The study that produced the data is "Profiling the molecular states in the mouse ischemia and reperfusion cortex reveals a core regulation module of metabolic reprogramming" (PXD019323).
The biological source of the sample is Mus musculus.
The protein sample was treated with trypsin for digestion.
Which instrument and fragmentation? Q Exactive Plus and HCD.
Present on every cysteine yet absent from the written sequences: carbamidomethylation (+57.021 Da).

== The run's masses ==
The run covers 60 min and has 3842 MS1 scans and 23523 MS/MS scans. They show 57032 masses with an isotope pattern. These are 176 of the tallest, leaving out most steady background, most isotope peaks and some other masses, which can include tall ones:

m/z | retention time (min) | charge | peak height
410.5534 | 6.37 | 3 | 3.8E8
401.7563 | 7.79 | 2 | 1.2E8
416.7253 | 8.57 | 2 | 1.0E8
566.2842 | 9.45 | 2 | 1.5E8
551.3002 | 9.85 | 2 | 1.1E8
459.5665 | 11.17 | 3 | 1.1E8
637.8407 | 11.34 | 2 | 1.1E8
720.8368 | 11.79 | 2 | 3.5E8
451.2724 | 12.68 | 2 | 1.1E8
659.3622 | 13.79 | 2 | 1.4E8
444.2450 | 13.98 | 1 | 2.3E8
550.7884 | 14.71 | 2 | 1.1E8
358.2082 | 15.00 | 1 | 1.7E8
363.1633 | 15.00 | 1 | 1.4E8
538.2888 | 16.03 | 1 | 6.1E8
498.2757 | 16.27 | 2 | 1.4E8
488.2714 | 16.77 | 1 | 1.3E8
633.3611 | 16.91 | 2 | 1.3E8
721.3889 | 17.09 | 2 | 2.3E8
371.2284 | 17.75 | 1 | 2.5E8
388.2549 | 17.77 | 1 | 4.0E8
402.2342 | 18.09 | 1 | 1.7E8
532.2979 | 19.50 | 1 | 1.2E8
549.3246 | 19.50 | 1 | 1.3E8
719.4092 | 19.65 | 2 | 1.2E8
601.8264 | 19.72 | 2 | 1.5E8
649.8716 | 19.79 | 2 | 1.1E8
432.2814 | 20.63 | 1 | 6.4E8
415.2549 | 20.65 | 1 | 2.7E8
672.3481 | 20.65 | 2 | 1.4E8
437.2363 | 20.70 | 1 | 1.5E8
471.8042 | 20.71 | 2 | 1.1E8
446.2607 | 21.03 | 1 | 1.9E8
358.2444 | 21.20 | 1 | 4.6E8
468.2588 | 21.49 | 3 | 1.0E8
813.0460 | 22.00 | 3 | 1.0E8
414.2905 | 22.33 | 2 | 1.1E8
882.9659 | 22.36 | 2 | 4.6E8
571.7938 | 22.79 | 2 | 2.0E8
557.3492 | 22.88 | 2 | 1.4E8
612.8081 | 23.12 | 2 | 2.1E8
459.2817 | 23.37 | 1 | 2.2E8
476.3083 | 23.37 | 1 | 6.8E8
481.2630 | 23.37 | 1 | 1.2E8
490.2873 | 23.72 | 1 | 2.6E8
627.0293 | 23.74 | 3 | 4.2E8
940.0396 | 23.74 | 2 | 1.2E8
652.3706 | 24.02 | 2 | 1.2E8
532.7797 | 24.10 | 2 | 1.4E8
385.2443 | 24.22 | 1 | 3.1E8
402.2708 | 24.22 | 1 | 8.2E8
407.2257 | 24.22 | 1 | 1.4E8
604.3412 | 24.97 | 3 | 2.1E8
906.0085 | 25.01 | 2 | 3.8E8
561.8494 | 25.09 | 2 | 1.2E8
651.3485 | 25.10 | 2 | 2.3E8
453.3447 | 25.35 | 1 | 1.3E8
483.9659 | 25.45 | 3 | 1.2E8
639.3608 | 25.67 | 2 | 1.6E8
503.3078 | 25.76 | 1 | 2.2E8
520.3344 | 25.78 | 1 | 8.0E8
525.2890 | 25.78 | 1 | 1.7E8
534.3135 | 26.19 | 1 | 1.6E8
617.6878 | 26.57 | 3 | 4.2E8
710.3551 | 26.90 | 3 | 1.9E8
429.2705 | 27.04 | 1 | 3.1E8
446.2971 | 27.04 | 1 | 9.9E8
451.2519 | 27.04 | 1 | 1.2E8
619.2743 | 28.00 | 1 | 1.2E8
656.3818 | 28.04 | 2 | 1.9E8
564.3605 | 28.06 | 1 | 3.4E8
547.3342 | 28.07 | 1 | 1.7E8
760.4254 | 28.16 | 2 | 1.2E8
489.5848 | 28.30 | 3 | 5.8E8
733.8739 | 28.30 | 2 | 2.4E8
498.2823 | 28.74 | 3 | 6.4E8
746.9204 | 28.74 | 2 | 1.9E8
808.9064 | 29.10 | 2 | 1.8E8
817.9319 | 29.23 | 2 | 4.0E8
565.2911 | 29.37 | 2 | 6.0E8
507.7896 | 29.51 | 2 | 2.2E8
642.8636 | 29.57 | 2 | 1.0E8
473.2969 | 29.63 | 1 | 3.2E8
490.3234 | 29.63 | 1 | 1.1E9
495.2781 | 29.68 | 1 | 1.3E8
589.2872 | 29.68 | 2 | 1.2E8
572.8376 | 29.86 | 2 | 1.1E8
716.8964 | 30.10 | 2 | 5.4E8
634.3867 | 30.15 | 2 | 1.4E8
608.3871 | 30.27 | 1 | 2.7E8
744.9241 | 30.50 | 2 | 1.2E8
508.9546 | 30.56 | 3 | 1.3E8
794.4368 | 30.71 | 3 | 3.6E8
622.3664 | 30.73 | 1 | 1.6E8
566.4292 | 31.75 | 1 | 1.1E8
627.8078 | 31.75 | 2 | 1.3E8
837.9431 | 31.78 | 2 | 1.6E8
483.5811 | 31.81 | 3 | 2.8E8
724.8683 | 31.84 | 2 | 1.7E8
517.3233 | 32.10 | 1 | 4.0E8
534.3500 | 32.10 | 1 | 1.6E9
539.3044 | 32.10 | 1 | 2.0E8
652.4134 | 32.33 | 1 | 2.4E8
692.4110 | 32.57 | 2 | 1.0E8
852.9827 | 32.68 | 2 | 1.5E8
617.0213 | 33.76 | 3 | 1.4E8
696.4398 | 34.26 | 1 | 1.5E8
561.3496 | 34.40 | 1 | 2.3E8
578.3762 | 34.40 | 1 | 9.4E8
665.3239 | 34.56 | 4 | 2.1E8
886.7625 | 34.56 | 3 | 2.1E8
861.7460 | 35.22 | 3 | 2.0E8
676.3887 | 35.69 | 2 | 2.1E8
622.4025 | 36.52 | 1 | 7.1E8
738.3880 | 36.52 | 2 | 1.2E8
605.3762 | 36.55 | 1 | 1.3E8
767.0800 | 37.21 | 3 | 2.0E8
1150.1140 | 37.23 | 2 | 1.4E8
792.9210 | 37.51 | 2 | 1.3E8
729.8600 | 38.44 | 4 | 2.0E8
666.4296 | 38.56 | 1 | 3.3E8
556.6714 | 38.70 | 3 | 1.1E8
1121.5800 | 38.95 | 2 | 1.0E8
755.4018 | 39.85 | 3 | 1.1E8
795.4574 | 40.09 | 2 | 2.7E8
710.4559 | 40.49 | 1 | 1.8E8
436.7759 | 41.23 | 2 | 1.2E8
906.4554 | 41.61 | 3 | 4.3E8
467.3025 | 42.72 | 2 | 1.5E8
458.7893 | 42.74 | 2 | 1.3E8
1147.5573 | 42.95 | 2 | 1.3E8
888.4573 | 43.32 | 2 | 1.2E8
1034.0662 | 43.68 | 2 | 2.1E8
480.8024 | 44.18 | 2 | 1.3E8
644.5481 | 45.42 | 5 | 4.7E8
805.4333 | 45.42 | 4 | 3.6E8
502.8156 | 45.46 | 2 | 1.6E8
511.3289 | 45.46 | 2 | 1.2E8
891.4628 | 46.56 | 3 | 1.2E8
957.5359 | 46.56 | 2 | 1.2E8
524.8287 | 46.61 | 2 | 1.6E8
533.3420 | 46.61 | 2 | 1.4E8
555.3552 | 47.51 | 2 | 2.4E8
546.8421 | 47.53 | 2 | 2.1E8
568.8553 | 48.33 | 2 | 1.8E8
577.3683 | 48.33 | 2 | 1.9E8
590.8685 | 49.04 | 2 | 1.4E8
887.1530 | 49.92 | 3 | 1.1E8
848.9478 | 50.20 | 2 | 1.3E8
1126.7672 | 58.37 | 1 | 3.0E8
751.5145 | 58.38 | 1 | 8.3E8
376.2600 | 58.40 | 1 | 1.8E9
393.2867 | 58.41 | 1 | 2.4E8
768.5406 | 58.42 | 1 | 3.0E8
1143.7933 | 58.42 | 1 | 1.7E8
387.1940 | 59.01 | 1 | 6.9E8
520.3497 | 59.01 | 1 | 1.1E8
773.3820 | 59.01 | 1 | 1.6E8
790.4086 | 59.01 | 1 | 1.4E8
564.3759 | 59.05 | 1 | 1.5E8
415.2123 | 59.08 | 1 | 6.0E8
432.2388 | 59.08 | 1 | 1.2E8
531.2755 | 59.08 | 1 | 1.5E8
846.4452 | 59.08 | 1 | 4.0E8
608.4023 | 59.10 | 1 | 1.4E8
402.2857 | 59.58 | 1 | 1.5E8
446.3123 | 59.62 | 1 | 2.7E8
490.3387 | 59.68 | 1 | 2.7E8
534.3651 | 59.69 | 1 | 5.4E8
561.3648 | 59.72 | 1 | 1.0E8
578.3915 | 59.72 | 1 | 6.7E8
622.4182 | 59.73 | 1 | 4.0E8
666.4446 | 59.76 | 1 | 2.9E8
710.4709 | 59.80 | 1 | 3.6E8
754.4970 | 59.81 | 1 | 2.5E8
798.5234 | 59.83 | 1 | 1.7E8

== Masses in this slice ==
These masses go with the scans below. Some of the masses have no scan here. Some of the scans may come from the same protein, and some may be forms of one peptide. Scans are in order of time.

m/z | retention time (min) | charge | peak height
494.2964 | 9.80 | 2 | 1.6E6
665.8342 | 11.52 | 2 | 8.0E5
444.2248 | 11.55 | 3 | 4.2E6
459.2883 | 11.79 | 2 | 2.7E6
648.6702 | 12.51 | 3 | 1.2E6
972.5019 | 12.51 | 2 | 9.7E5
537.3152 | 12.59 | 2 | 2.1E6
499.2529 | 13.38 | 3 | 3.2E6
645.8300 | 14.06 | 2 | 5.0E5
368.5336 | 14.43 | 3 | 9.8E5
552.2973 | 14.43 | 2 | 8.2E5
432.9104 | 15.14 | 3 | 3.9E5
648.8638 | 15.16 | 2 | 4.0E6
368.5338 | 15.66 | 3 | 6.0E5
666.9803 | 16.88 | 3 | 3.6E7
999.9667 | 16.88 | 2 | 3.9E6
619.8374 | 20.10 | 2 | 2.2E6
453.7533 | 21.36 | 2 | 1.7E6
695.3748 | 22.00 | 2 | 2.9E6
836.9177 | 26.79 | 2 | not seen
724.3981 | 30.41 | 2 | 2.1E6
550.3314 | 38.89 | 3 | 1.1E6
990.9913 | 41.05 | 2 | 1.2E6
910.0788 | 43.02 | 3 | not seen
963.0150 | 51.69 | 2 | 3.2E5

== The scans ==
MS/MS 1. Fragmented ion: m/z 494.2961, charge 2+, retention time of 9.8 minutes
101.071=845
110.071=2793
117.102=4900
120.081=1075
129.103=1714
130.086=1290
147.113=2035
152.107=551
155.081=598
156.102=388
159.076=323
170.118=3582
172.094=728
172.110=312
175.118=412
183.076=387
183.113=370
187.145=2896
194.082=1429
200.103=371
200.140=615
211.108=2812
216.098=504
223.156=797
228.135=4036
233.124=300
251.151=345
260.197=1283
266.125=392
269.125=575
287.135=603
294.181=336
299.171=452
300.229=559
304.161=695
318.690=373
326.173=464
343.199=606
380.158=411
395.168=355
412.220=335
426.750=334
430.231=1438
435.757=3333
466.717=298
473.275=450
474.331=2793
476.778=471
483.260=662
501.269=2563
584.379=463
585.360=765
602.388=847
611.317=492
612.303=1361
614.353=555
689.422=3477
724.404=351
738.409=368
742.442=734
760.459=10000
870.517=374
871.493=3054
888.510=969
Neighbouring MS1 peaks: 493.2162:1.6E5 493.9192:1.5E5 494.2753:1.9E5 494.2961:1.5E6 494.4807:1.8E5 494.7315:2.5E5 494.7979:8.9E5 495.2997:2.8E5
Peak assignments: 101.07: Q immonium, 129.10: y1-H2O+, 130.09: y1-NH3+, 147.11: y1+, 159.08: int(AS), 172.11: int(QA-CO), 200.10: int(QA), 200.14: a2+, 211.11: b2-NH3+, 216.10: int(SQ), 228.14: b2+, 260.20: y2+, 269.13: int(QAS-H2O), 287.14: int(QAS), 299.17: b3+, 343.20: int(QK(+86.04)), 412.22: int(SQK(+86.04)-H2O), 430.23: int(SQK(+86.04)), 435.76: y7-H2O++, 474.33: y3+, 501.27: int(ASQK(+86.04)), 584.38: y4-H2O+, 585.36: y4-NH3+, 602.39: y4+, 689.42: y5+, 742.44: y6-H2O+, 760.46: y6+, 870.52: y7-H2O+, 871.49: y7-NH3+, 888.51: y7+
Candidate sequences:
  VQASQK(+86.04)LK [probable]
From: 6-phosphogluconate dehydrogenase, decarboxylating (Pgd, Q9DCD0)

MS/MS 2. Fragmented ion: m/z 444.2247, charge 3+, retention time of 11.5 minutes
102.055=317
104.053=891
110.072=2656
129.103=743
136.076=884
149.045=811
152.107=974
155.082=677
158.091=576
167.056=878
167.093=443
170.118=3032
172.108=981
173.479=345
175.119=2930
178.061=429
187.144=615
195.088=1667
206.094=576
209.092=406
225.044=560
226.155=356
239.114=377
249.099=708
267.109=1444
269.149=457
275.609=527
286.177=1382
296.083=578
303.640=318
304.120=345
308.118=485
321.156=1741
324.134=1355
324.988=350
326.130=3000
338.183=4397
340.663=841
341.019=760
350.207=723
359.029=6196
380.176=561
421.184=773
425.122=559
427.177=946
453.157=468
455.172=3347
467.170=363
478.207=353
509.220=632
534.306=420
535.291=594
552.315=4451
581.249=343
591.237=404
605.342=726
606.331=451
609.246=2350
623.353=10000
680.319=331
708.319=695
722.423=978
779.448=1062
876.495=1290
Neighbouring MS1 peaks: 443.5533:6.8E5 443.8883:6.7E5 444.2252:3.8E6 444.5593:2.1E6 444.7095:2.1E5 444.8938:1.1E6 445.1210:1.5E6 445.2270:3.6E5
Peak assignments: 102.06: E immonium, 104.05: M immonium, 110.07: H immonium, 136.08: Y immonium, 155.08: int(PG), 158.09: y1-NH3+, 167.09: int(GH-CO), 175.12: y1+, 195.09: int(GH), 239.11: int(HE-CO), 249.10: int(HE-H2O), 267.11: int(HE), 286.18: int(AK(+86.04)), 308.12: b3-H2O+, 321.16: y2-NH3+, 324.13: int(GHE), 326.13: b3+, 338.18: y2+, 421.18: int(GHEP), 427.18: a4+, 455.17: b4+, 534.31: y3-H2O+, 535.29: y3-NH3+, 552.32: y3+, 581.25: a6+, 591.24: b6-H2O+, 605.34: y4-H2O+, 606.33: y4-NH3+, 609.25: b6+, 623.35: y4+, 680.32: a7+, 708.32: b7+, 722.42: y5+, 779.45: y6+, 876.50: y7+
Candidate sequences:
  MGHEPGVAK(+86.04)YR [probable]
From: Claudin-11 (Cldn11, Q60771)

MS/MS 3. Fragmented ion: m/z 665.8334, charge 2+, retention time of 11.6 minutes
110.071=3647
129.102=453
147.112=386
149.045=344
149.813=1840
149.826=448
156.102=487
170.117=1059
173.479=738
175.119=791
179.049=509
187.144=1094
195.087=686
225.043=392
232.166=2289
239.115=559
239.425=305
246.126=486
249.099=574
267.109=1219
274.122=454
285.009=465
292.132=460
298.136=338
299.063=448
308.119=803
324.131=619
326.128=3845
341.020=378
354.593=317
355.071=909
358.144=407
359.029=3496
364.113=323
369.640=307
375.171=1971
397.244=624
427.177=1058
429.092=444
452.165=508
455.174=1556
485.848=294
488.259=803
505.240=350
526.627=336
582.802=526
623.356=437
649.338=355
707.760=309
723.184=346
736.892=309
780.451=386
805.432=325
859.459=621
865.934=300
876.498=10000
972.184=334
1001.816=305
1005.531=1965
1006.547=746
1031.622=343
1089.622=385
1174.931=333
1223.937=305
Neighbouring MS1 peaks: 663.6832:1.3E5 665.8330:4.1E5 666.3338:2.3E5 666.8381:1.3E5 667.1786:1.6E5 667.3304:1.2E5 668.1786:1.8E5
Peak assignments: 110.07: H immonium, 175.12: y1+, 195.09: int(GH), 239.12: int(HE-CO), 249.10: int(HE-H2O), 267.11: int(HE), 298.14: a3+, 308.12: b3-H2O+, 324.13: int(GHE), 326.13: b3+, 427.18: a4+, 455.17: b4+, 623.36: y4+, 859.46: y7-NH3+, 876.50: y7+, 1005.53: y8+
Candidate sequences:
  MGHEPGVAK(+86.04)YR [uncertain]
From: Claudin-11 (Cldn11, Q60771), if the peptide is right

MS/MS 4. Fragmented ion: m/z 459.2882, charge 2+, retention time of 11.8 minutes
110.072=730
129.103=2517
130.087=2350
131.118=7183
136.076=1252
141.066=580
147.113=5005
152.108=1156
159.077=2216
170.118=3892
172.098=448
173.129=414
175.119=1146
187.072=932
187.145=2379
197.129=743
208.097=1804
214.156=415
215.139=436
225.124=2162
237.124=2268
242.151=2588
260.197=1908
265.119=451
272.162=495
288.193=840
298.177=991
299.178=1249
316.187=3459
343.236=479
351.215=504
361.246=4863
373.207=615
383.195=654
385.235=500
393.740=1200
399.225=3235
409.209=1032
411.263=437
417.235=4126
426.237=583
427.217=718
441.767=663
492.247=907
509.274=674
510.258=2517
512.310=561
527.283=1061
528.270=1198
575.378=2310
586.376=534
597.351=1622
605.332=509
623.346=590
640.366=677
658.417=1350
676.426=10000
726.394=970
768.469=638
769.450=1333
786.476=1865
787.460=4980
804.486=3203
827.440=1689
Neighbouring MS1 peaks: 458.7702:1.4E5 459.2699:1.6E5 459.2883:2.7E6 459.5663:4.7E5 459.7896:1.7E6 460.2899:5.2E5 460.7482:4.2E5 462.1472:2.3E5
Peak assignments: 129.10: y1-H2O+, 130.09: y1-NH3+, 147.11: y1+, 187.15: int(TI-CO), 197.13: int(TI-H2O), 214.16: a2+, 215.14: int(TI), 225.12: b2-NH3+, 242.15: b2+, 260.20: y2+, 288.19: y4++, 298.18: int(TK(+86.04)-H2O), 316.19: int(TK(+86.04)), 343.24: y3-H2O+, 361.25: y3+, 393.74: y6-H2O++, 399.23: int(TK(+86.04)T-H2O), 417.24: int(TK(+86.04)T), 575.38: y4+, 640.37: b5-H2O+, 658.42: y5-H2O+, 676.43: y5+, 786.48: y6-H2O+, 787.46: y6-NH3+, 804.49: y6+
Candidate sequences:
  LQTK(+86.04)TIK [probable]
From: ELAV-like protein 4 (Elavl4, Q61701) (or a close relative)

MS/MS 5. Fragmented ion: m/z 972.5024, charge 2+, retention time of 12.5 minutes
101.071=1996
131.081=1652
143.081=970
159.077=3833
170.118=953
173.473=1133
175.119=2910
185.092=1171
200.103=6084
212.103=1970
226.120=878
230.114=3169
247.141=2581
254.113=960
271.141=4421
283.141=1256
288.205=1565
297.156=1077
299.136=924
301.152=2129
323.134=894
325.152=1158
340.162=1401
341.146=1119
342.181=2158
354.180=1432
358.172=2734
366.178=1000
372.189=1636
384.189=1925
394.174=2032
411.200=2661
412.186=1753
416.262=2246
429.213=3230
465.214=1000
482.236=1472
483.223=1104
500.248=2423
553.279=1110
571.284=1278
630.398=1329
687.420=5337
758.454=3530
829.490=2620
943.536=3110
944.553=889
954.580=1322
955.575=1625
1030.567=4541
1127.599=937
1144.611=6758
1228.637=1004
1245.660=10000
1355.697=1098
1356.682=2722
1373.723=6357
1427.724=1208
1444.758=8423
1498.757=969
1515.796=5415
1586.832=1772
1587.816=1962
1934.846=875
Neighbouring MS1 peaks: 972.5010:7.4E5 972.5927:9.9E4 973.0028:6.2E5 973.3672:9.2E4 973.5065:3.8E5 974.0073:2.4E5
Peak assignments: 101.07: Q immonium, 131.08: a2+, 143.08: int(AA), 159.08: b2+, 175.12: y1+, 200.10: int(AQ), 212.10: b3-H2O+, 230.11: b3+, 271.14: int(AAQ), 283.14: int(AQT-H2O), 288.21: y2+, 301.15: int(AQT), 340.16: b4-H2O+, 341.15: b4-NH3+, 342.18: int(AAQA), 358.17: b4+, 372.19: int(AAQT), 411.20: b5-H2O+, 412.19: b5-NH3+, 416.26: y3+, 429.21: b5+, 482.24: b6-H2O+, 483.22: b6-NH3+, 500.25: b6+, 553.28: b7-H2O+, 571.28: b7+, 630.40: y4+, 687.42: y5+, 758.45: y6+, 829.49: y7+, 943.54: y8+, 1030.57: y9+, 1127.60: y10-NH3+, 1144.61: y10+, 1228.64: y11-NH3+, 1245.66: y11+, 1355.70: y12-H2O+, 1356.68: y12-NH3+, 1373.72: y12+, 1427.72: y13-NH3+, 1444.76: y13+, 1498.76: y14-NH3+, 1515.80: y14+, 1586.83: y15+
Candidate sequences:
  SAAQAAAQTNSNAAGK(+86.04)QLR [probable]
From: SERPINE1 mRNA-binding protein 1 (Serbp1, Q9CY58)

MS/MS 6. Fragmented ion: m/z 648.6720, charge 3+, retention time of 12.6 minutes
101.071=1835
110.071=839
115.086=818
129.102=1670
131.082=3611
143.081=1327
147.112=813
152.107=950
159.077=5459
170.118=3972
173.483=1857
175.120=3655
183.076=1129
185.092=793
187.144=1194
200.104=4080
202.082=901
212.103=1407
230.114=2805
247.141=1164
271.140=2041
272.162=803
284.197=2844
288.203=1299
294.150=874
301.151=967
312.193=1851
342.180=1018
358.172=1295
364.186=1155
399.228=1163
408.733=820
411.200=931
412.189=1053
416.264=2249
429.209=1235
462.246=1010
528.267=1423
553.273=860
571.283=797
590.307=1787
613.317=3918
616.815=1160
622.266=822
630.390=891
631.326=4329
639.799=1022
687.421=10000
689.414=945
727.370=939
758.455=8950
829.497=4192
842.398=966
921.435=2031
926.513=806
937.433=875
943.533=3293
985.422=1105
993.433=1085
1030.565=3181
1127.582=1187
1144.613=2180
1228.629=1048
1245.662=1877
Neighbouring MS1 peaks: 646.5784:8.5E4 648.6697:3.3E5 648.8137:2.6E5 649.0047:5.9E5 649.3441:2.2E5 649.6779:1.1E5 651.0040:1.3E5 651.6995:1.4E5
Same neutral mass as scan 5, in a different charge state and at about the same time. Recurring here: that scan's y4+, y5+, y6+, y7+, y8+, y9+, y10+ and y11+.
Peak assignments: 101.07: Q immonium, 115.09: int(AA-CO), 131.08: a2+, 143.08: int(AA), 159.08: b2+, 175.12: y1+, 200.10: int(AQ), 202.08: int(NS), 212.10: b3-H2O+, 230.11: b3+, 271.14: int(AAQ), 272.16: int(GK(+86.04)), 288.20: y2+, 301.15: int(AQT), 342.18: int(AAQA), 358.17: b4+, 411.20: b5-H2O+, 412.19: b5-NH3+, 416.26: y3+, 429.21: b5+, 553.27: b7-H2O+, 571.28: b7+, 630.39: y4+, 687.42: y5+, 758.46: y6+, 829.50: y7+, 926.51: y8-NH3+, 943.53: y8+, 1030.57: y9+, 1127.58: y10-NH3+, 1144.61: y10+, 1228.63: y11-NH3+, 1245.66: y11+
Candidate sequences:
  SAAQAAAQTNSNAAGK(+86.04)QLR [probable]
From: SERPINE1 mRNA-binding protein 1 (Serbp1, Q9CY58)

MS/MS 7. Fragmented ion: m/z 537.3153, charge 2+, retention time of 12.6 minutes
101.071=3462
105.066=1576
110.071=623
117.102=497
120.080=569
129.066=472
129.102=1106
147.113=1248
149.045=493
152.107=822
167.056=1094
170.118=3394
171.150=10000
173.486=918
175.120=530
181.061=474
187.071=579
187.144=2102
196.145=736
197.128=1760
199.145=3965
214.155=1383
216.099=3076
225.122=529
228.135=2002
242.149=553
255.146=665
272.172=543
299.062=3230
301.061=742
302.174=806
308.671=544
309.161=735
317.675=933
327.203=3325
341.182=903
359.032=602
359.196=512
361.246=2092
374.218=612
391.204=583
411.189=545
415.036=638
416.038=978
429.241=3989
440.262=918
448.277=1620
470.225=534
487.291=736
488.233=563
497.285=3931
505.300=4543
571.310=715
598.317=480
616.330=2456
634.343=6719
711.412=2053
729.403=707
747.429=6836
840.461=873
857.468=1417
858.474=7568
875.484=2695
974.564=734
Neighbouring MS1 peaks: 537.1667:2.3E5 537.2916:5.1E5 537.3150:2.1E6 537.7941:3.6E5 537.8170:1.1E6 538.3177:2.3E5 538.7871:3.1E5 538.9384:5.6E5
Peak assignments: 101.07: Q immonium, 129.10: y1-H2O+, 147.11: y1+, 171.15: a2+, 187.07: int(EG), 199.15: b2+, 214.16: int(QL-CO), 228.14: int(VQ), 242.15: int(QL), 302.17: int(SK(+86.04)), 308.67: y5-H2O++, 309.16: y5-NH3++, 317.68: y5++, 327.20: b3+, 341.18: int(GSK(+86.04)-H2O), 359.20: int(GSK(+86.04)), 361.25: y2+, 374.22: y6++, 429.24: y7-H2O++, 448.28: y3+, 487.29: y4-H2O+, 488.23: int(EGSK(+86.04)), 505.30: y4+, 616.33: y5-H2O+, 634.34: y5+, 747.43: y6+, 857.47: y7-H2O+, 875.48: y7+, 974.56: y8+
Candidate sequences:
  VVQLEGSK(+86.04)K [probable]
From: 6-phosphogluconate dehydrogenase, decarboxylating (Pgd, Q9DCD0)

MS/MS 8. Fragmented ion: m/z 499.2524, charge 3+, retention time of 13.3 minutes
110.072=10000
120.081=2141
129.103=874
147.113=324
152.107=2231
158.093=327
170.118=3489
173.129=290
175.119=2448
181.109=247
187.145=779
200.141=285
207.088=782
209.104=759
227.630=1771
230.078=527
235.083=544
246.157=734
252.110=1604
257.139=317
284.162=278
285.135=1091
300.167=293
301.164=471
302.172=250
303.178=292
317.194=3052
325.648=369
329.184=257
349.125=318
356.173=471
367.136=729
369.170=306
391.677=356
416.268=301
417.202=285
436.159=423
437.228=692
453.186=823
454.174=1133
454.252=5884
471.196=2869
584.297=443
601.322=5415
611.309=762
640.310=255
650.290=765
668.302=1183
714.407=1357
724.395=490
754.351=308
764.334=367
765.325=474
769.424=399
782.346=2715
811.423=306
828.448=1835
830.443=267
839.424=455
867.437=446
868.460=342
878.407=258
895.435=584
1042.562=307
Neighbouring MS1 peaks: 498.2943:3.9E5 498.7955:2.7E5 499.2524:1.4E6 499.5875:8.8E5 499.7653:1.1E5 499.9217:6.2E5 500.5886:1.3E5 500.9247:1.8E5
Peak assignments: 110.07: H immonium, 120.08: F immonium, 158.09: y1-NH3+, 175.12: y1+, 181.11: int(HA-CO), 209.10: int(HA), 227.63: y4++, 230.08: int(ND), 235.08: b2-NH3+, 246.16: y2+, 252.11: b2+, 257.14: int(FH-CO), 284.16: int(SK(+86.04)-H2O), 285.14: int(FH), 300.17: y3-NH3+, 301.16: y5++, 302.17: int(SK(+86.04)), 317.19: y3+, 325.65: b5-H2O++, 329.18: int(K(+86.04)N), 349.13: b3-H2O+, 356.17: int(FHA), 367.14: b3+, 391.68: b6++, 417.20: int(DSK(+86.04)), 436.16: b4-H2O+, 437.23: y4-NH3+, 454.17: b4+, 454.25: y4+, 584.30: y5-NH3+, 601.32: y5+, 640.31: a5+, 650.29: b5-H2O+, 668.30: b5+, 714.41: y6+, 754.35: a6+, 764.33: b6-H2O+, 765.33: b6-NH3+, 782.35: b6+, 811.42: y7-NH3+, 828.45: y7+, 867.44: a7+, 878.41: b7-NH3+, 895.44: b7+
Candidate sequences:
  HNDSK(+86.04)NIFHAAR [probable]
From: Atlastin-1 (Atl1, Q8BH66)

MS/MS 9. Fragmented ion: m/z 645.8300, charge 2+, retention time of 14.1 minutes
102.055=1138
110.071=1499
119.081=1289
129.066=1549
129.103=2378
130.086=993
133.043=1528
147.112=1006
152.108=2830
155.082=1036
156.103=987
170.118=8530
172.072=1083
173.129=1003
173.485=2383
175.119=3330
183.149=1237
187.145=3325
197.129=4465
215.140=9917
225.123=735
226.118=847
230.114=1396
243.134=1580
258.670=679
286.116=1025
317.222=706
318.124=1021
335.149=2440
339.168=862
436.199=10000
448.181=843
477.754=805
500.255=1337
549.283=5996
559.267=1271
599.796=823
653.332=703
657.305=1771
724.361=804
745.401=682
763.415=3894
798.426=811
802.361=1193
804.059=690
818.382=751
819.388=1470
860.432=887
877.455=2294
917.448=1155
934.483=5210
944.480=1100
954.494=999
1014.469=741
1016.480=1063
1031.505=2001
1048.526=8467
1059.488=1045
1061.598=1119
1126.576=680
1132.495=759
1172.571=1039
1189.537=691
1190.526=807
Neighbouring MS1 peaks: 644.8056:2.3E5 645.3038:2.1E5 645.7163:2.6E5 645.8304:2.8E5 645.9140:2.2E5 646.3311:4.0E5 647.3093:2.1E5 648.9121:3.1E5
Peak assignments: 102.06: a1+, 133.04: C(cam) immonium, 172.07: int(NG), 175.12: y1+, 215.14: a2+, 225.12: b2-H2O+, 243.13: b2+, 286.12: int(NGN), 318.12: y2-NH3+, 335.15: y2+, 339.17: b3-H2O+, 436.20: y3+, 549.28: y4+, 724.36: b6-H2O+, 745.40: y5-H2O+, 763.42: y5+, 860.43: y6-NH3+, 877.46: y6+, 917.45: y7-NH3+, 934.48: y7+, 1031.51: y8-NH3+, 1048.53: y8+
Candidate sequences:
  EINGNK(+86.04)ITCR [probable]
From: Atlastin-1 (Atl1, Q8BH66)

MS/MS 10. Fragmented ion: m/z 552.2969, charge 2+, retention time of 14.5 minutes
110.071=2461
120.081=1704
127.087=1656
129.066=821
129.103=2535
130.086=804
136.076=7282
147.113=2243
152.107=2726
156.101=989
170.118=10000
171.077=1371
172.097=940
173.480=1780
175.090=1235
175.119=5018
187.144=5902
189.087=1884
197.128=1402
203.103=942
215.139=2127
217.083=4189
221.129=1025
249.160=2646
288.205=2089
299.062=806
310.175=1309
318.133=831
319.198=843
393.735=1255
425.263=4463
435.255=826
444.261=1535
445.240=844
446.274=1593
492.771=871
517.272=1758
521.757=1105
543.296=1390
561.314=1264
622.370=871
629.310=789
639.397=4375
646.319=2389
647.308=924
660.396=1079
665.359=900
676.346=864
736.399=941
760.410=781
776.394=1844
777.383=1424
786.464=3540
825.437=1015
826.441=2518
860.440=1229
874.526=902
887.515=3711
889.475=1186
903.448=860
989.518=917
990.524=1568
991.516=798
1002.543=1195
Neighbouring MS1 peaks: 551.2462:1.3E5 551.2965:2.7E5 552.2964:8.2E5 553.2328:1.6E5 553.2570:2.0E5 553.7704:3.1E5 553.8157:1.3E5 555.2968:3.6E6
Peak assignments: 110.07: H immonium, 120.08: F immonium, 175.12: y1+, 189.09: a2+, 217.08: b2+, 288.21: y2+, 318.13: b3+, 393.74: y5++, 425.26: y3+, 435.26: y6-H2O++, 444.26: y6++, 492.77: y7-H2O++, 543.30: precursor-H2O++, 622.37: y4-NH3+, 639.40: y4+, 786.46: y5+, 887.52: y6+, 1002.54: y7+
Candidate sequences:
  TDTFK(+86.04)HLR [probable]
From: Leucine-rich repeat-containing protein 4B (Lrrc4b, P0C192)

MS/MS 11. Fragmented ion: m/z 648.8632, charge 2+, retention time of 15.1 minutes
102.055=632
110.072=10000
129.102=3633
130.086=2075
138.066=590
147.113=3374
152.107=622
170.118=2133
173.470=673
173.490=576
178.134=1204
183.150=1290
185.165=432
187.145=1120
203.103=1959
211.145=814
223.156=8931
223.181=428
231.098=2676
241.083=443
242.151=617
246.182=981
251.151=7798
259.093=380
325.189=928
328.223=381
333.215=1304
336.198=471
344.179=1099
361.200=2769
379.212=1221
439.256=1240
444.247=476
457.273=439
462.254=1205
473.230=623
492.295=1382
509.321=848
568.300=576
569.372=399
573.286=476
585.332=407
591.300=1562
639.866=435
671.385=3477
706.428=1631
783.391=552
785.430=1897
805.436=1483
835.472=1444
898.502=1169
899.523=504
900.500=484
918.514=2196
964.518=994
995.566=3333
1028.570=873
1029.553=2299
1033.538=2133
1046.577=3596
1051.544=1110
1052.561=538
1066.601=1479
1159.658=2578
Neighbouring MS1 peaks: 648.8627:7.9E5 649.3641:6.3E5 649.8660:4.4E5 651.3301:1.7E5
Peak assignments: 102.06: E immonium, 110.07: H immonium, 129.10: y1-H2O+, 130.09: y1-NH3+, 147.11: y1+, 223.16: a2+, 231.10: int(EE-CO), 241.08: int(EE-H2O), 242.15: int(LQ), 246.18: y2+, 251.15: b2+, 259.09: int(EE), 328.22: int(LK(+86.04)), 333.22: y3+, 361.20: b3-H2O+, 379.21: b3+, 444.25: y4-H2O+, 462.25: y4+, 492.30: b4+, 569.37: int(LQLK(+86.04)), 573.29: y5-H2O+, 591.30: y5+, 639.87: precursor-H2O++, 706.43: b5+, 805.44: y6+, 835.47: b6+, 900.50: y7-H2O+, 918.51: y7+, 964.52: b7+, 1028.57: y8-H2O+, 1029.55: y8-NH3+, 1033.54: b8-H2O+, 1046.58: y8+, 1051.54: b8+, 1159.66: y9+
Candidate sequences:
  HLQLK(+86.04)EESVK [probable]
From: Atlastin-1 (Atl1, Q8BH66)

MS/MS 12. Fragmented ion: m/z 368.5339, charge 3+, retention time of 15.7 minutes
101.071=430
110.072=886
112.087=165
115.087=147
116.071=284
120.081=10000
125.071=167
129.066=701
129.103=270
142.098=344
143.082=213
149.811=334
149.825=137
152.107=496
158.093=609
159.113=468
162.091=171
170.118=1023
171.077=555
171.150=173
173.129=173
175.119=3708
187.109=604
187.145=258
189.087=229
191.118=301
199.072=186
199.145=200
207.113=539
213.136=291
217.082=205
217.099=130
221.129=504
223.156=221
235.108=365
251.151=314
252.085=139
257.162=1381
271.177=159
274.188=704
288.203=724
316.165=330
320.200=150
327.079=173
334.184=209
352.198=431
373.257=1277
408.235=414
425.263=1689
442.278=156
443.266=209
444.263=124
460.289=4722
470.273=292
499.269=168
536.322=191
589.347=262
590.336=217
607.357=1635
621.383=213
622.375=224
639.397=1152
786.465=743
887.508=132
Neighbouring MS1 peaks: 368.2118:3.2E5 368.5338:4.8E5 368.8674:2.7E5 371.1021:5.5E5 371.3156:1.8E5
The same neutral mass as scan 10, at another charge. Recurring here: scan 10's b2+, y1+, y2+, y3+, y4+, y5+, y6+ and y6++.
Peak assignments: 110.07: H immonium, 112.09: R-NH3 immonium, 120.08: F immonium, 158.09: y1-NH3+, 175.12: y1+, 189.09: a2+, 199.07: b2-H2O+, 213.14: y3++, 217.08: b2+, 223.16: int(HL-CO), 251.15: int(HL), 271.18: y2-NH3+, 288.20: y2+, 320.20: y4++, 352.20: int(K(+86.04)H), 408.24: y3-NH3+, 425.26: y3+, 444.26: y6++, 499.27: int(FK(+86.04)H), 621.38: y4-H2O+, 622.38: y4-NH3+, 639.40: y4+, 786.47: y5+, 887.51: y6+
Candidate sequences:
  TDTFK(+86.04)HLR [probable]
From: Leucine-rich repeat-containing protein 4B (Lrrc4b, P0C192)

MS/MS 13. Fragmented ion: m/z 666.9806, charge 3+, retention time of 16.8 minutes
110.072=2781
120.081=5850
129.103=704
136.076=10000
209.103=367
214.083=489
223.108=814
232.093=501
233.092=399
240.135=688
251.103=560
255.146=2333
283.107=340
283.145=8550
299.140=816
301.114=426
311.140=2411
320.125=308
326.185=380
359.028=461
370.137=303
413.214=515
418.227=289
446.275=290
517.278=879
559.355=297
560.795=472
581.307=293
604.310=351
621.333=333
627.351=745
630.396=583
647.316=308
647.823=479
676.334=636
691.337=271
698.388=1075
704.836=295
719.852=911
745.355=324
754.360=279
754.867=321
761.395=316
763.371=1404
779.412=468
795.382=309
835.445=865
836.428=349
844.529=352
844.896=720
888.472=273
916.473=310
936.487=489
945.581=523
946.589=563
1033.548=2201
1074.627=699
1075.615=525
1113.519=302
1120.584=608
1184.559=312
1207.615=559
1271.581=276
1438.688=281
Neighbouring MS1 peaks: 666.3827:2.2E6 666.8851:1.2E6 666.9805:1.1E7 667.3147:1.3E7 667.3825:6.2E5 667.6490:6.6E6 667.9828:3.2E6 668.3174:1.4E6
Peak assignments: 110.07: H immonium, 120.08: F immonium, 136.08: Y immonium, 209.10: int(HA), 214.08: int(SSG-H2O), 223.11: int(YS-CO), 232.09: int(SSG), 233.09: int(YS-H2O), 251.10: int(YS), 255.15: y2+, 283.15: a2+, 311.14: b2+, 326.19: y3+, 413.21: y4+, 418.23: y7++, 517.28: y9++, 560.80: y10++, 604.31: y11++, 627.35: y5+, 647.82: y12++, 676.33: y13++, 698.39: y6+, 719.85: y14++, 754.36: y15-H2O++, 754.87: y15-H2O++ isotope, 763.37: y15++, 835.45: y7+, 844.90: y16++, 936.49: y8+, 1033.55: y9+, 1120.58: y10+, 1207.62: y11+, 1438.69: y14+
Candidate sequences:
  FYYSSGSSSPTHAK(+86.04)SAHV [probable]
From: Claudin-11 (Cldn11, Q60771)

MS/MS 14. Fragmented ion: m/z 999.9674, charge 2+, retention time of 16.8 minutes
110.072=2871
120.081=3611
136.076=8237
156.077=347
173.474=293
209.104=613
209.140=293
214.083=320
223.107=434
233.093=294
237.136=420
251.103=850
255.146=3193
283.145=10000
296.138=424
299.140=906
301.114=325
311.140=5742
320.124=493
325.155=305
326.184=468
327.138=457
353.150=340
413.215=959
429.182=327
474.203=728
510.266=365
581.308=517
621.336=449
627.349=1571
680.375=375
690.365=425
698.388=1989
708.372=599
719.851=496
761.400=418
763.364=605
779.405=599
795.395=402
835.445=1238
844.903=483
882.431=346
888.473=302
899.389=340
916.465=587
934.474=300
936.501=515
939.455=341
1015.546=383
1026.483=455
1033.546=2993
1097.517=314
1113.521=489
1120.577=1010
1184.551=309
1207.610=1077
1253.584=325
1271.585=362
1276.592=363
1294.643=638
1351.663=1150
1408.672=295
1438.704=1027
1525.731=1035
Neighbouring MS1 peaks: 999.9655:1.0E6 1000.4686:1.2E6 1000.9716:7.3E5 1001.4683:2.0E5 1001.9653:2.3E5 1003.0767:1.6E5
Same neutral mass as scan 13, at another charge and at about the same time. Recurring here: scan 13's y8+, y9+, y10+, y11+, y14+, y14++, y15++ and y16++.
Peak assignments: 110.07: H immonium, 120.08: F immonium, 136.08: Y immonium, 209.10: int(HA), 223.11: int(YS-CO), 233.09: int(YS-H2O), 237.14: y2-H2O+, 251.10: int(YS), 255.15: y2+, 283.15: a2+, 296.14: int(SAH), 311.14: b2+, 326.18: y3+, 413.22: y4+, 474.20: b3+, 510.27: int(HAK(+86.04)S), 621.34: int(PTHAK(+86.04)), 627.35: y5+, 680.38: y6-H2O+, 698.39: y6+, 708.37: int(PTHAK(+86.04)S), 719.85: y14++, 763.36: y15++, 835.45: y7+, 844.90: y16++, 936.50: y8+, 1033.55: y9+, 1120.58: y10+, 1207.61: y11+, 1294.64: y12+, 1351.66: y13+, 1438.70: y14+, 1525.73: y15+
Candidate sequences:
  FYYSSGSSSPTHAK(+86.04)SAHV [probable]
From: Claudin-11 (Cldn11, Q60771)

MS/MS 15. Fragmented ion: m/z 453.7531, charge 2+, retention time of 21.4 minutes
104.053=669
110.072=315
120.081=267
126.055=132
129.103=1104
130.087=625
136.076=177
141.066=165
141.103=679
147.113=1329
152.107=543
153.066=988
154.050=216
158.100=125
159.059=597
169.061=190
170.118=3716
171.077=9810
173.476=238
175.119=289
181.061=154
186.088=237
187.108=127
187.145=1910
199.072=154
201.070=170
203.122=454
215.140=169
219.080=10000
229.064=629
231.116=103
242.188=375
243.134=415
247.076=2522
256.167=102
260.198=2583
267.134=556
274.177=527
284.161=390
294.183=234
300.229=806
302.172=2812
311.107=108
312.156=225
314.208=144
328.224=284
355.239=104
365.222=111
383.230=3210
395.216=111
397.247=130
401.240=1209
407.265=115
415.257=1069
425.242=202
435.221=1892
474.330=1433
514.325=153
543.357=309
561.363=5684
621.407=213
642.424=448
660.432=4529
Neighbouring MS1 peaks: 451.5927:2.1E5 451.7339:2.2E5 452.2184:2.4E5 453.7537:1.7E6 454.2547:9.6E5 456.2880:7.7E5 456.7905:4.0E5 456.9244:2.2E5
Peak assignments: 104.05: M immonium, 129.10: y1-H2O+, 130.09: y1-NH3+, 147.11: y1+, 187.11: int(VS), 203.12: int(MV-CO), 219.08: a2+, 229.06: b2-H2O+, 231.12: int(MV), 242.19: y2-H2O+, 247.08: b2+, 260.20: y2+, 274.18: int(SK(+86.04)-CO), 284.16: int(SK(+86.04)-H2O), 300.23: int(K(+86.04)L-CO), 302.17: int(SK(+86.04)), 328.22: int(K(+86.04)L), 383.23: int(VSK(+86.04)-H2O), 397.25: int(SK(+86.04)L-H2O), 401.24: int(VSK(+86.04)), 415.26: int(SK(+86.04)L), 474.33: y3+, 514.33: int(VSK(+86.04)L), 543.36: y4-H2O+, 561.36: y4+, 642.42: y5-H2O+, 660.43: y5+
Candidate sequences:
  DMVSK(+86.04)LK [probable]
From: 6-phosphogluconate dehydrogenase, decarboxylating (Pgd, Q9DCD0)

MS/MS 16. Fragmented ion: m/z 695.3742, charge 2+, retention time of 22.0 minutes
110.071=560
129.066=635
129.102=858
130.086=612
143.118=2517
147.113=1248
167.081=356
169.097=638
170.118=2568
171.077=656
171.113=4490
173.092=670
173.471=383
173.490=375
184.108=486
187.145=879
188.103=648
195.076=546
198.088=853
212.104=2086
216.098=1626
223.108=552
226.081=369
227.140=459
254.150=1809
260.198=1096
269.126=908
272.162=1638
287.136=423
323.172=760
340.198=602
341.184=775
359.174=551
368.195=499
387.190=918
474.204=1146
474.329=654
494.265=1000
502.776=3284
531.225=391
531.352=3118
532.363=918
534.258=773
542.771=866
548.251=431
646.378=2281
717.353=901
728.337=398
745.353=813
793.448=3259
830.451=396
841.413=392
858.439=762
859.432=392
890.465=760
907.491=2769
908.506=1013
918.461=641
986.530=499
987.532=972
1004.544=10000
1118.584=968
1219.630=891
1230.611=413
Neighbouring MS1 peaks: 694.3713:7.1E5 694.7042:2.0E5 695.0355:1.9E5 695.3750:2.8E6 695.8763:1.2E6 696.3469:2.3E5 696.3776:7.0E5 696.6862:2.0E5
Peak assignments: 129.10: y1-H2O+, 130.09: y1-NH3+, 143.12: a2+, 147.11: y1+, 171.11: b2+, 173.09: int(AT), 184.11: int(NP-CO), 188.10: int(TN-CO), 198.09: int(TN-H2O), 212.10: int(NP), 216.10: int(TN), 254.15: b3-H2O+, 260.20: y2+, 269.13: int(ATN-H2O), 272.16: b3+, 287.14: int(ATN), 359.17: int(PNF), 368.20: b4-H2O+, 387.19: int(DGK(+86.04)), 474.33: y3+, 494.27: y8-NH3++, 502.78: y8++, 531.23: int(PNFDG), 531.35: y4+, 534.26: int(FDGK(+86.04)), 646.38: y5+, 745.35: int(PNFDGK(+86.04)), 793.45: y6+, 890.47: y7-NH3+, 907.49: y7+, 986.53: y8-H2O+, 1004.54: y8+, 1118.58: y9+, 1219.63: y10+
Candidate sequences:
  VATNPNFDGK(+86.04)LK [probable]
From: Atlastin-1 (Atl1, Q8BH66)

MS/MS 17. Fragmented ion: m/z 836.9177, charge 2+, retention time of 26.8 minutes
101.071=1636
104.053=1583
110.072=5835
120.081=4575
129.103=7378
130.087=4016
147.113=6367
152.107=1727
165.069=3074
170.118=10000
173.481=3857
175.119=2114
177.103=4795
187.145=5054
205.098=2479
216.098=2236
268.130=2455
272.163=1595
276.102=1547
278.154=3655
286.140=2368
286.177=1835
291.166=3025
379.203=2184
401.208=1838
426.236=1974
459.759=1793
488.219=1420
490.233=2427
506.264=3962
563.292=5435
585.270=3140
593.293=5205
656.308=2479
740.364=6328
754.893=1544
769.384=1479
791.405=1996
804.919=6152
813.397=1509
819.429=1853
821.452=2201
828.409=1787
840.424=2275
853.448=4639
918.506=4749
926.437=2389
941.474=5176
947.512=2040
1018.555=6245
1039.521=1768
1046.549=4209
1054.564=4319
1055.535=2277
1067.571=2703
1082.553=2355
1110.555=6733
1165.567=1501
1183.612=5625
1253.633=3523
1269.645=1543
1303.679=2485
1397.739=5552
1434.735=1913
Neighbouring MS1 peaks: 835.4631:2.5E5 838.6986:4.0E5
Peak assignments: 101.07: Q immonium, 120.08: F immonium, 129.10: y1-H2O+, 130.09: y1-NH3+, 147.11: y1+, 177.10: a2+, 205.10: b2+, 216.10: int(SGA), 291.17: y3+, 401.21: y4-H2O+, 506.26: y5+, 593.29: y6+, 740.36: y7+, 828.41: precursor-NH3++, 853.45: y8+, 1067.57: y9+, 1253.63: y11+
Candidate sequences:
  GFSGAGEK(+86.04)LFSSQSGK [probable]
From: E3 SUMO-protein ligase RanBP2 (Ranbp2, Q9ERU9)

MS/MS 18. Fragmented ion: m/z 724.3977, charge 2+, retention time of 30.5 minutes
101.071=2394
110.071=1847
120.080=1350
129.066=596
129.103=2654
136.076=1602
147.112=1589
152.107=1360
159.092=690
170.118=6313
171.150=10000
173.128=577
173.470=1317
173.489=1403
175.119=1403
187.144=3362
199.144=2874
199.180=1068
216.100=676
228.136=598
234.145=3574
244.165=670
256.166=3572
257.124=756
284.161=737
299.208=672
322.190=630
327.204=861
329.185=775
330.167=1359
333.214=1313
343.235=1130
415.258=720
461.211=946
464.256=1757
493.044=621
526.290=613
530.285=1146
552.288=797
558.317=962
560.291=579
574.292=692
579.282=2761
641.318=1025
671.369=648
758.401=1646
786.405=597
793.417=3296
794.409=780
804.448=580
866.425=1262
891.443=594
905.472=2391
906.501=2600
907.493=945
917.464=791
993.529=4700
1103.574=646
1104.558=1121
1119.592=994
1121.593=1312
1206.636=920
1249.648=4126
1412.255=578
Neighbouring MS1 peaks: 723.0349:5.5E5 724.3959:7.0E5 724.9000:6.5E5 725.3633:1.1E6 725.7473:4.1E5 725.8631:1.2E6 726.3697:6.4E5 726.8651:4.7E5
Peak assignments: 101.07: Q immonium, 129.07: int(GA), 129.10: y1-H2O+, 147.11: y1+, 171.15: a2+, 199.14: b2+, 216.10: int(QS), 228.14: int(VGA), 234.15: y2+, 256.17: b3+, 257.12: int(GAQ), 299.21: a4+, 327.20: b4+, 329.19: int(QSL), 330.17: int(K(+86.04)D), 333.21: y3+, 415.26: int(SLK(+86.04)), 461.21: int(K(+86.04)DM), 464.26: y4+, 530.29: int(SLK(+86.04)D), 552.29: y9-H2O++, 574.29: int(LK(+86.04)DM), 579.28: y5+, 793.42: y6+, 906.50: y7+, 993.53: y8+, 1103.57: y9-H2O+, 1104.56: y9-NH3+, 1121.59: y9+, 1249.65: y11+
Candidate sequences:
  VVGAQSLK(+86.04)DMVSK [probable]
From: 6-phosphogluconate dehydrogenase, decarboxylating (Pgd, Q9DCD0)

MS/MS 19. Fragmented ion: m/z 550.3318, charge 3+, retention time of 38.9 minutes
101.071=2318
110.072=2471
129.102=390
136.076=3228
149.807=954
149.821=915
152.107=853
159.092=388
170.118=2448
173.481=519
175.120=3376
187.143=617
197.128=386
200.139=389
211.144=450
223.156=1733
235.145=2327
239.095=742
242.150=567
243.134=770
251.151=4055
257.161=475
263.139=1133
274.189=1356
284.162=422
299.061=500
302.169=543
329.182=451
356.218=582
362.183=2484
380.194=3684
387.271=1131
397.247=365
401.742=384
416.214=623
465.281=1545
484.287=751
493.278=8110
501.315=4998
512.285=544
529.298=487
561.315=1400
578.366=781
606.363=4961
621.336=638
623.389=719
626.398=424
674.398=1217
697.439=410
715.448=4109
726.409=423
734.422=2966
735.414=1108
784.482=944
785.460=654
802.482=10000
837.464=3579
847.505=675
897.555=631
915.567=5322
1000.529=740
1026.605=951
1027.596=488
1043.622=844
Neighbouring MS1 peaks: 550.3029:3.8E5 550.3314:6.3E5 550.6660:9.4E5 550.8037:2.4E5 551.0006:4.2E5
Peak assignments: 101.07: Q immonium, 110.07: H immonium, 175.12: y1+, 223.16: a2+, 242.15: int(LQ), 243.13: int(LE), 251.15: b2+, 257.16: y2-NH3+, 274.19: y2+, 284.16: int(SK(+86.04)-H2O), 302.17: int(SK(+86.04)), 329.18: int(K(+86.04)N), 356.22: int(LEI), 362.18: b3-H2O+, 380.19: b3+, 387.27: y3+, 401.74: y6++, 416.21: int(SK(+86.04)N), 465.28: a4+, 484.29: y4-NH3+, 493.28: b4+, 501.32: y4+, 529.30: int(LSK(+86.04)N), 578.37: a5+, 606.36: b5+, 626.40: y10-H2O++, 715.45: y5+, 734.42: b6+, 785.46: y6-NH3+, 802.48: y6+, 847.51: b7+, 897.56: y7-H2O+, 915.57: y7+, 1026.61: y8-NH3+, 1043.62: y8+
Candidate sequences:
  HLEILQLSK(+86.04)NLVR [probable]
From: Leucine-rich repeat-containing protein 4B (Lrrc4b, P0C192)

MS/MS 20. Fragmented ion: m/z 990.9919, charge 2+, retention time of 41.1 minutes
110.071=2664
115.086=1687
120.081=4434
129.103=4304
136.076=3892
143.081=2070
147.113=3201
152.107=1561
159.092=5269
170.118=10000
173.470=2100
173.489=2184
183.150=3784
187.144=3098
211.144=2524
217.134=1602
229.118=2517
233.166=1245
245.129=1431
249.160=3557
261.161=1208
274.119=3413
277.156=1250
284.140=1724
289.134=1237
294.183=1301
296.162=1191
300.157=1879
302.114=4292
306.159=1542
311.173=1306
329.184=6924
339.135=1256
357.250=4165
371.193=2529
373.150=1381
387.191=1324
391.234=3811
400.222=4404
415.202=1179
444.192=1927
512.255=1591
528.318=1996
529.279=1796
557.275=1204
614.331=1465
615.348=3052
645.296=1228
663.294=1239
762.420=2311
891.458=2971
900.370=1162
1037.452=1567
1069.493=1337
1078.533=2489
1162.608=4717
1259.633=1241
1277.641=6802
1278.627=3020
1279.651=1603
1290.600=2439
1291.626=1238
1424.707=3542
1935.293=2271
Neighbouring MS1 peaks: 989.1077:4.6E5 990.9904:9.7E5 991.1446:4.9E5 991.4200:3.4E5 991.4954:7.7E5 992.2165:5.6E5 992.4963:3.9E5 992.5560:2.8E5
Peak assignments: 115.09: a2+, 120.08: F immonium, 129.10: y1-H2O+, 143.08: b2+, 147.11: y1+, 159.09: W immonium, 300.16: int(AID), 357.25: y3+, 371.19: b4+, 387.19: int(DGK(+86.04)), 528.32: y5+, 529.28: a5+, 557.28: b5+, 615.35: y6+, 762.42: y7+, 891.46: y8+, 1162.61: y10+, 1259.63: y11-H2O+, 1277.64: y11+, 1424.71: y12+
Candidate sequences:
  AAIDWFDGK(+86.04)EFSGNPIK [probable]
From: RNA-binding protein FUS (Fus, P56959)

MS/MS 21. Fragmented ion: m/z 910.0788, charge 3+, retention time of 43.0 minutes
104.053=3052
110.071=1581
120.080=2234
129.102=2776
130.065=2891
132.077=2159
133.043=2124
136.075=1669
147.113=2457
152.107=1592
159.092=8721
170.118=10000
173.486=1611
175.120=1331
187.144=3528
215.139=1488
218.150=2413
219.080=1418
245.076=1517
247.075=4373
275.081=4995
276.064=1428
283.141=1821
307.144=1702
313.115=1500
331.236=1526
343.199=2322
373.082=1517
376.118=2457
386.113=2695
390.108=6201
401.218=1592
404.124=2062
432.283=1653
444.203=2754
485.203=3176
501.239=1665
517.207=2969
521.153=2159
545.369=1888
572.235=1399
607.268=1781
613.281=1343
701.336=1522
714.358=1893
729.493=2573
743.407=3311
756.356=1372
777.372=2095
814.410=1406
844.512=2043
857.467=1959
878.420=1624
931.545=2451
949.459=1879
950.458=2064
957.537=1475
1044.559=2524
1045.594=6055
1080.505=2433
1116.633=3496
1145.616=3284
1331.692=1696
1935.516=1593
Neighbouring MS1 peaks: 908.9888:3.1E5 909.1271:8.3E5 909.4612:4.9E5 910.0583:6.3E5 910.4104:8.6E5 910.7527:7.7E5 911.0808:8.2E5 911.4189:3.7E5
Peak assignments: 104.05: M immonium, 110.07: H immonium, 129.10: y1-H2O+, 133.04: C(cam) immonium, 136.08: Y immonium, 147.11: y1+, 159.09: W immonium, 219.08: a2+, 247.08: b2+, 307.14: y2+, 343.20: int(ATGL), 376.12: b3+, 444.20: y3+, 607.27: y4+, 777.37: y6+, 878.42: y7+, 949.46: y8+, 950.46: y8+ isotope, 1080.51: y9+
Candidate sequences:
  MDELGSK(+86.04)GLWADCVMATGLYHCK [uncertain]
From: Claudin-11 (Cldn11, Q60771), if the peptide is right

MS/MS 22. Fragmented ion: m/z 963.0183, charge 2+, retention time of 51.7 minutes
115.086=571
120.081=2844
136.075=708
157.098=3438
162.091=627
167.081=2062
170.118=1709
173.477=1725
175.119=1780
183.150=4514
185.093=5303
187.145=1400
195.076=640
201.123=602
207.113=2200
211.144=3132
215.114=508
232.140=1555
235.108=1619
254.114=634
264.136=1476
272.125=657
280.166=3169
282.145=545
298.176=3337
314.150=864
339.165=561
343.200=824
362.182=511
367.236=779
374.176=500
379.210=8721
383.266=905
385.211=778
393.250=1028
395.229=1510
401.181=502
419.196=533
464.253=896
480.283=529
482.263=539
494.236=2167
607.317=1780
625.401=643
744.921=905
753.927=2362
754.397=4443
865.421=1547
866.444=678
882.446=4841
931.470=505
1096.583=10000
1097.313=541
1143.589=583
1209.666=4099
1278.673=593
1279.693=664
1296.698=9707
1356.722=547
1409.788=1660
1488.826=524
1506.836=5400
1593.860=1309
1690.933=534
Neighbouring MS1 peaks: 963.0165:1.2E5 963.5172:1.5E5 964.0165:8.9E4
Peak assignments: 120.08: F immonium, 157.10: int(SP-CO), 167.08: int(SP-H2O), 175.12: y1+, 183.15: int(PL-CO), 185.09: int(SP), 201.12: int(LS), 207.11: a2+, 211.14: int(PL), 215.11: y2-NH3+, 232.14: y2+, 235.11: b2+, 254.11: int(SPS-H2O), 264.14: int(PSP-H2O), 272.13: int(SPS), 280.17: int(SPL-H2O), 282.15: int(PSP), 298.18: int(SPL), 314.15: b3-H2O+, 343.20: int(K(+86.04)Q), 362.18: y3-NH3+, 379.21: y3+, 385.21: int(SPLS), 395.23: int(PSPL), 401.18: b4-H2O+, 419.20: b4+, 482.26: int(PSPLS), 494.24: y4+, 607.32: y5+, 744.92: y12-H2O++, 753.93: y12++, 754.40: y6+, 865.42: y7-NH3+, 882.45: y7+, 1096.58: y8+, 1209.67: y9+, 1278.67: y10-H2O+, 1279.69: y10-NH3+, 1296.70: y10+, 1409.79: y11+, 1488.83: y12-H2O+, 1506.84: y12+, 1593.86: y13+, 1690.93: y14+
Candidate sequences:
  FSPSPLSIK(+86.04)QFLDFGR [probable]
From: [Pyruvate dehydrogenase (acetyl-transferring)] kinase isozyme 3, mitochondrial (Pdk3, Q922H2)

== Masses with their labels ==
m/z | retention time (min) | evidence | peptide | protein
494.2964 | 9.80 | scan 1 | VQASQK(+86.04)LK | Pgd
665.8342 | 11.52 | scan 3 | MGHEPGVAK(+86.04)YR (only a guess) | Cldn11, if the peptide is right
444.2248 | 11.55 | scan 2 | MGHEPGVAK(+86.04)YR | Cldn11
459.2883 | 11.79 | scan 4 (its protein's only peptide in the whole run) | LQTK(+86.04)TIK | Elavl4 (or a close relative) (rests on one peptide)
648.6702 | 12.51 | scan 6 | SAAQAAAQTNSNAAGK(+86.04)QLR | Serbp1
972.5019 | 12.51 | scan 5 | SAAQAAAQTNSNAAGK(+86.04)QLR | Serbp1
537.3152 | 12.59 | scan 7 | VVQLEGSK(+86.04)K | Pgd
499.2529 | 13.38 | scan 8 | HNDSK(+86.04)NIFHAAR | Atl1
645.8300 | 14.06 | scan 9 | EINGNK(+86.04)ITCR | Atl1
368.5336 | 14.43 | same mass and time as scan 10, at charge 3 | TDTFK(+86.04)HLR | Lrrc4b
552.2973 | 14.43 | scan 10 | TDTFK(+86.04)HLR | Lrrc4b
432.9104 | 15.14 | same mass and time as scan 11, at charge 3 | HLQLK(+86.04)EESVK | Atl1
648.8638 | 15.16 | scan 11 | HLQLK(+86.04)EESVK | Atl1
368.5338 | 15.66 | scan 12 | TDTFK(+86.04)HLR | Lrrc4b
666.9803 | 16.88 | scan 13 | FYYSSGSSSPTHAK(+86.04)SAHV | Cldn11
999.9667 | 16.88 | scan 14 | FYYSSGSSSPTHAK(+86.04)SAHV | Cldn11
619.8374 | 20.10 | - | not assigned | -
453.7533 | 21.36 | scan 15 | DMVSK(+86.04)LK | Pgd
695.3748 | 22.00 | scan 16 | VATNPNFDGK(+86.04)LK | Atl1
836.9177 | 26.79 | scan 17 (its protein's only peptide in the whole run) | GFSGAGEK(+86.04)LFSSQSGK | Ranbp2 (rests on one peptide)
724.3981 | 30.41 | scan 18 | VVGAQSLK(+86.04)DMVSK | Pgd
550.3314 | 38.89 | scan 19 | HLEILQLSK(+86.04)NLVR | Lrrc4b
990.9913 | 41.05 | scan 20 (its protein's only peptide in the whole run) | AAIDWFDGK(+86.04)EFSGNPIK | Fus (rests on one peptide)
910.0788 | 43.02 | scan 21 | MDELGSK(+86.04)GLWADCVMATGLYHCK (only a guess) | Cldn11, if the peptide is right
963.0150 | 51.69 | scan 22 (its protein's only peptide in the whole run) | FSPSPLSIK(+86.04)QFLDFGR | Pdk3 (rests on one peptide)

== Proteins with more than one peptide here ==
- Scans 1, 7, 15 and 18: 4 peptides of 6-phosphogluconate dehydrogenase, decarboxylating (Pgd, Q9DCD0). These scans cover residues 52-66, 298-305 and 309-317 of its 483 residues.
- Scans 2, 13 and 14: 2 peptides of Claudin-11 (Cldn11, Q60771). These scans cover residues 108-118 and 190-207 of its 207 residues. Scans 3 and 21 may belong here too.
- Scans 8, 9, 11 and 16: 4 peptides of Atlastin-1 (Atl1, Q8BH66). These scans cover residues 276-287, 314-323, 391-400 and 435-446 of its 558 residues.
- Scans 10, 12 and 19: 2 peptides of Leucine-rich repeat-containing protein 4B (Lrrc4b, P0C192). These scans cover residues 105-125 of its 709 residues.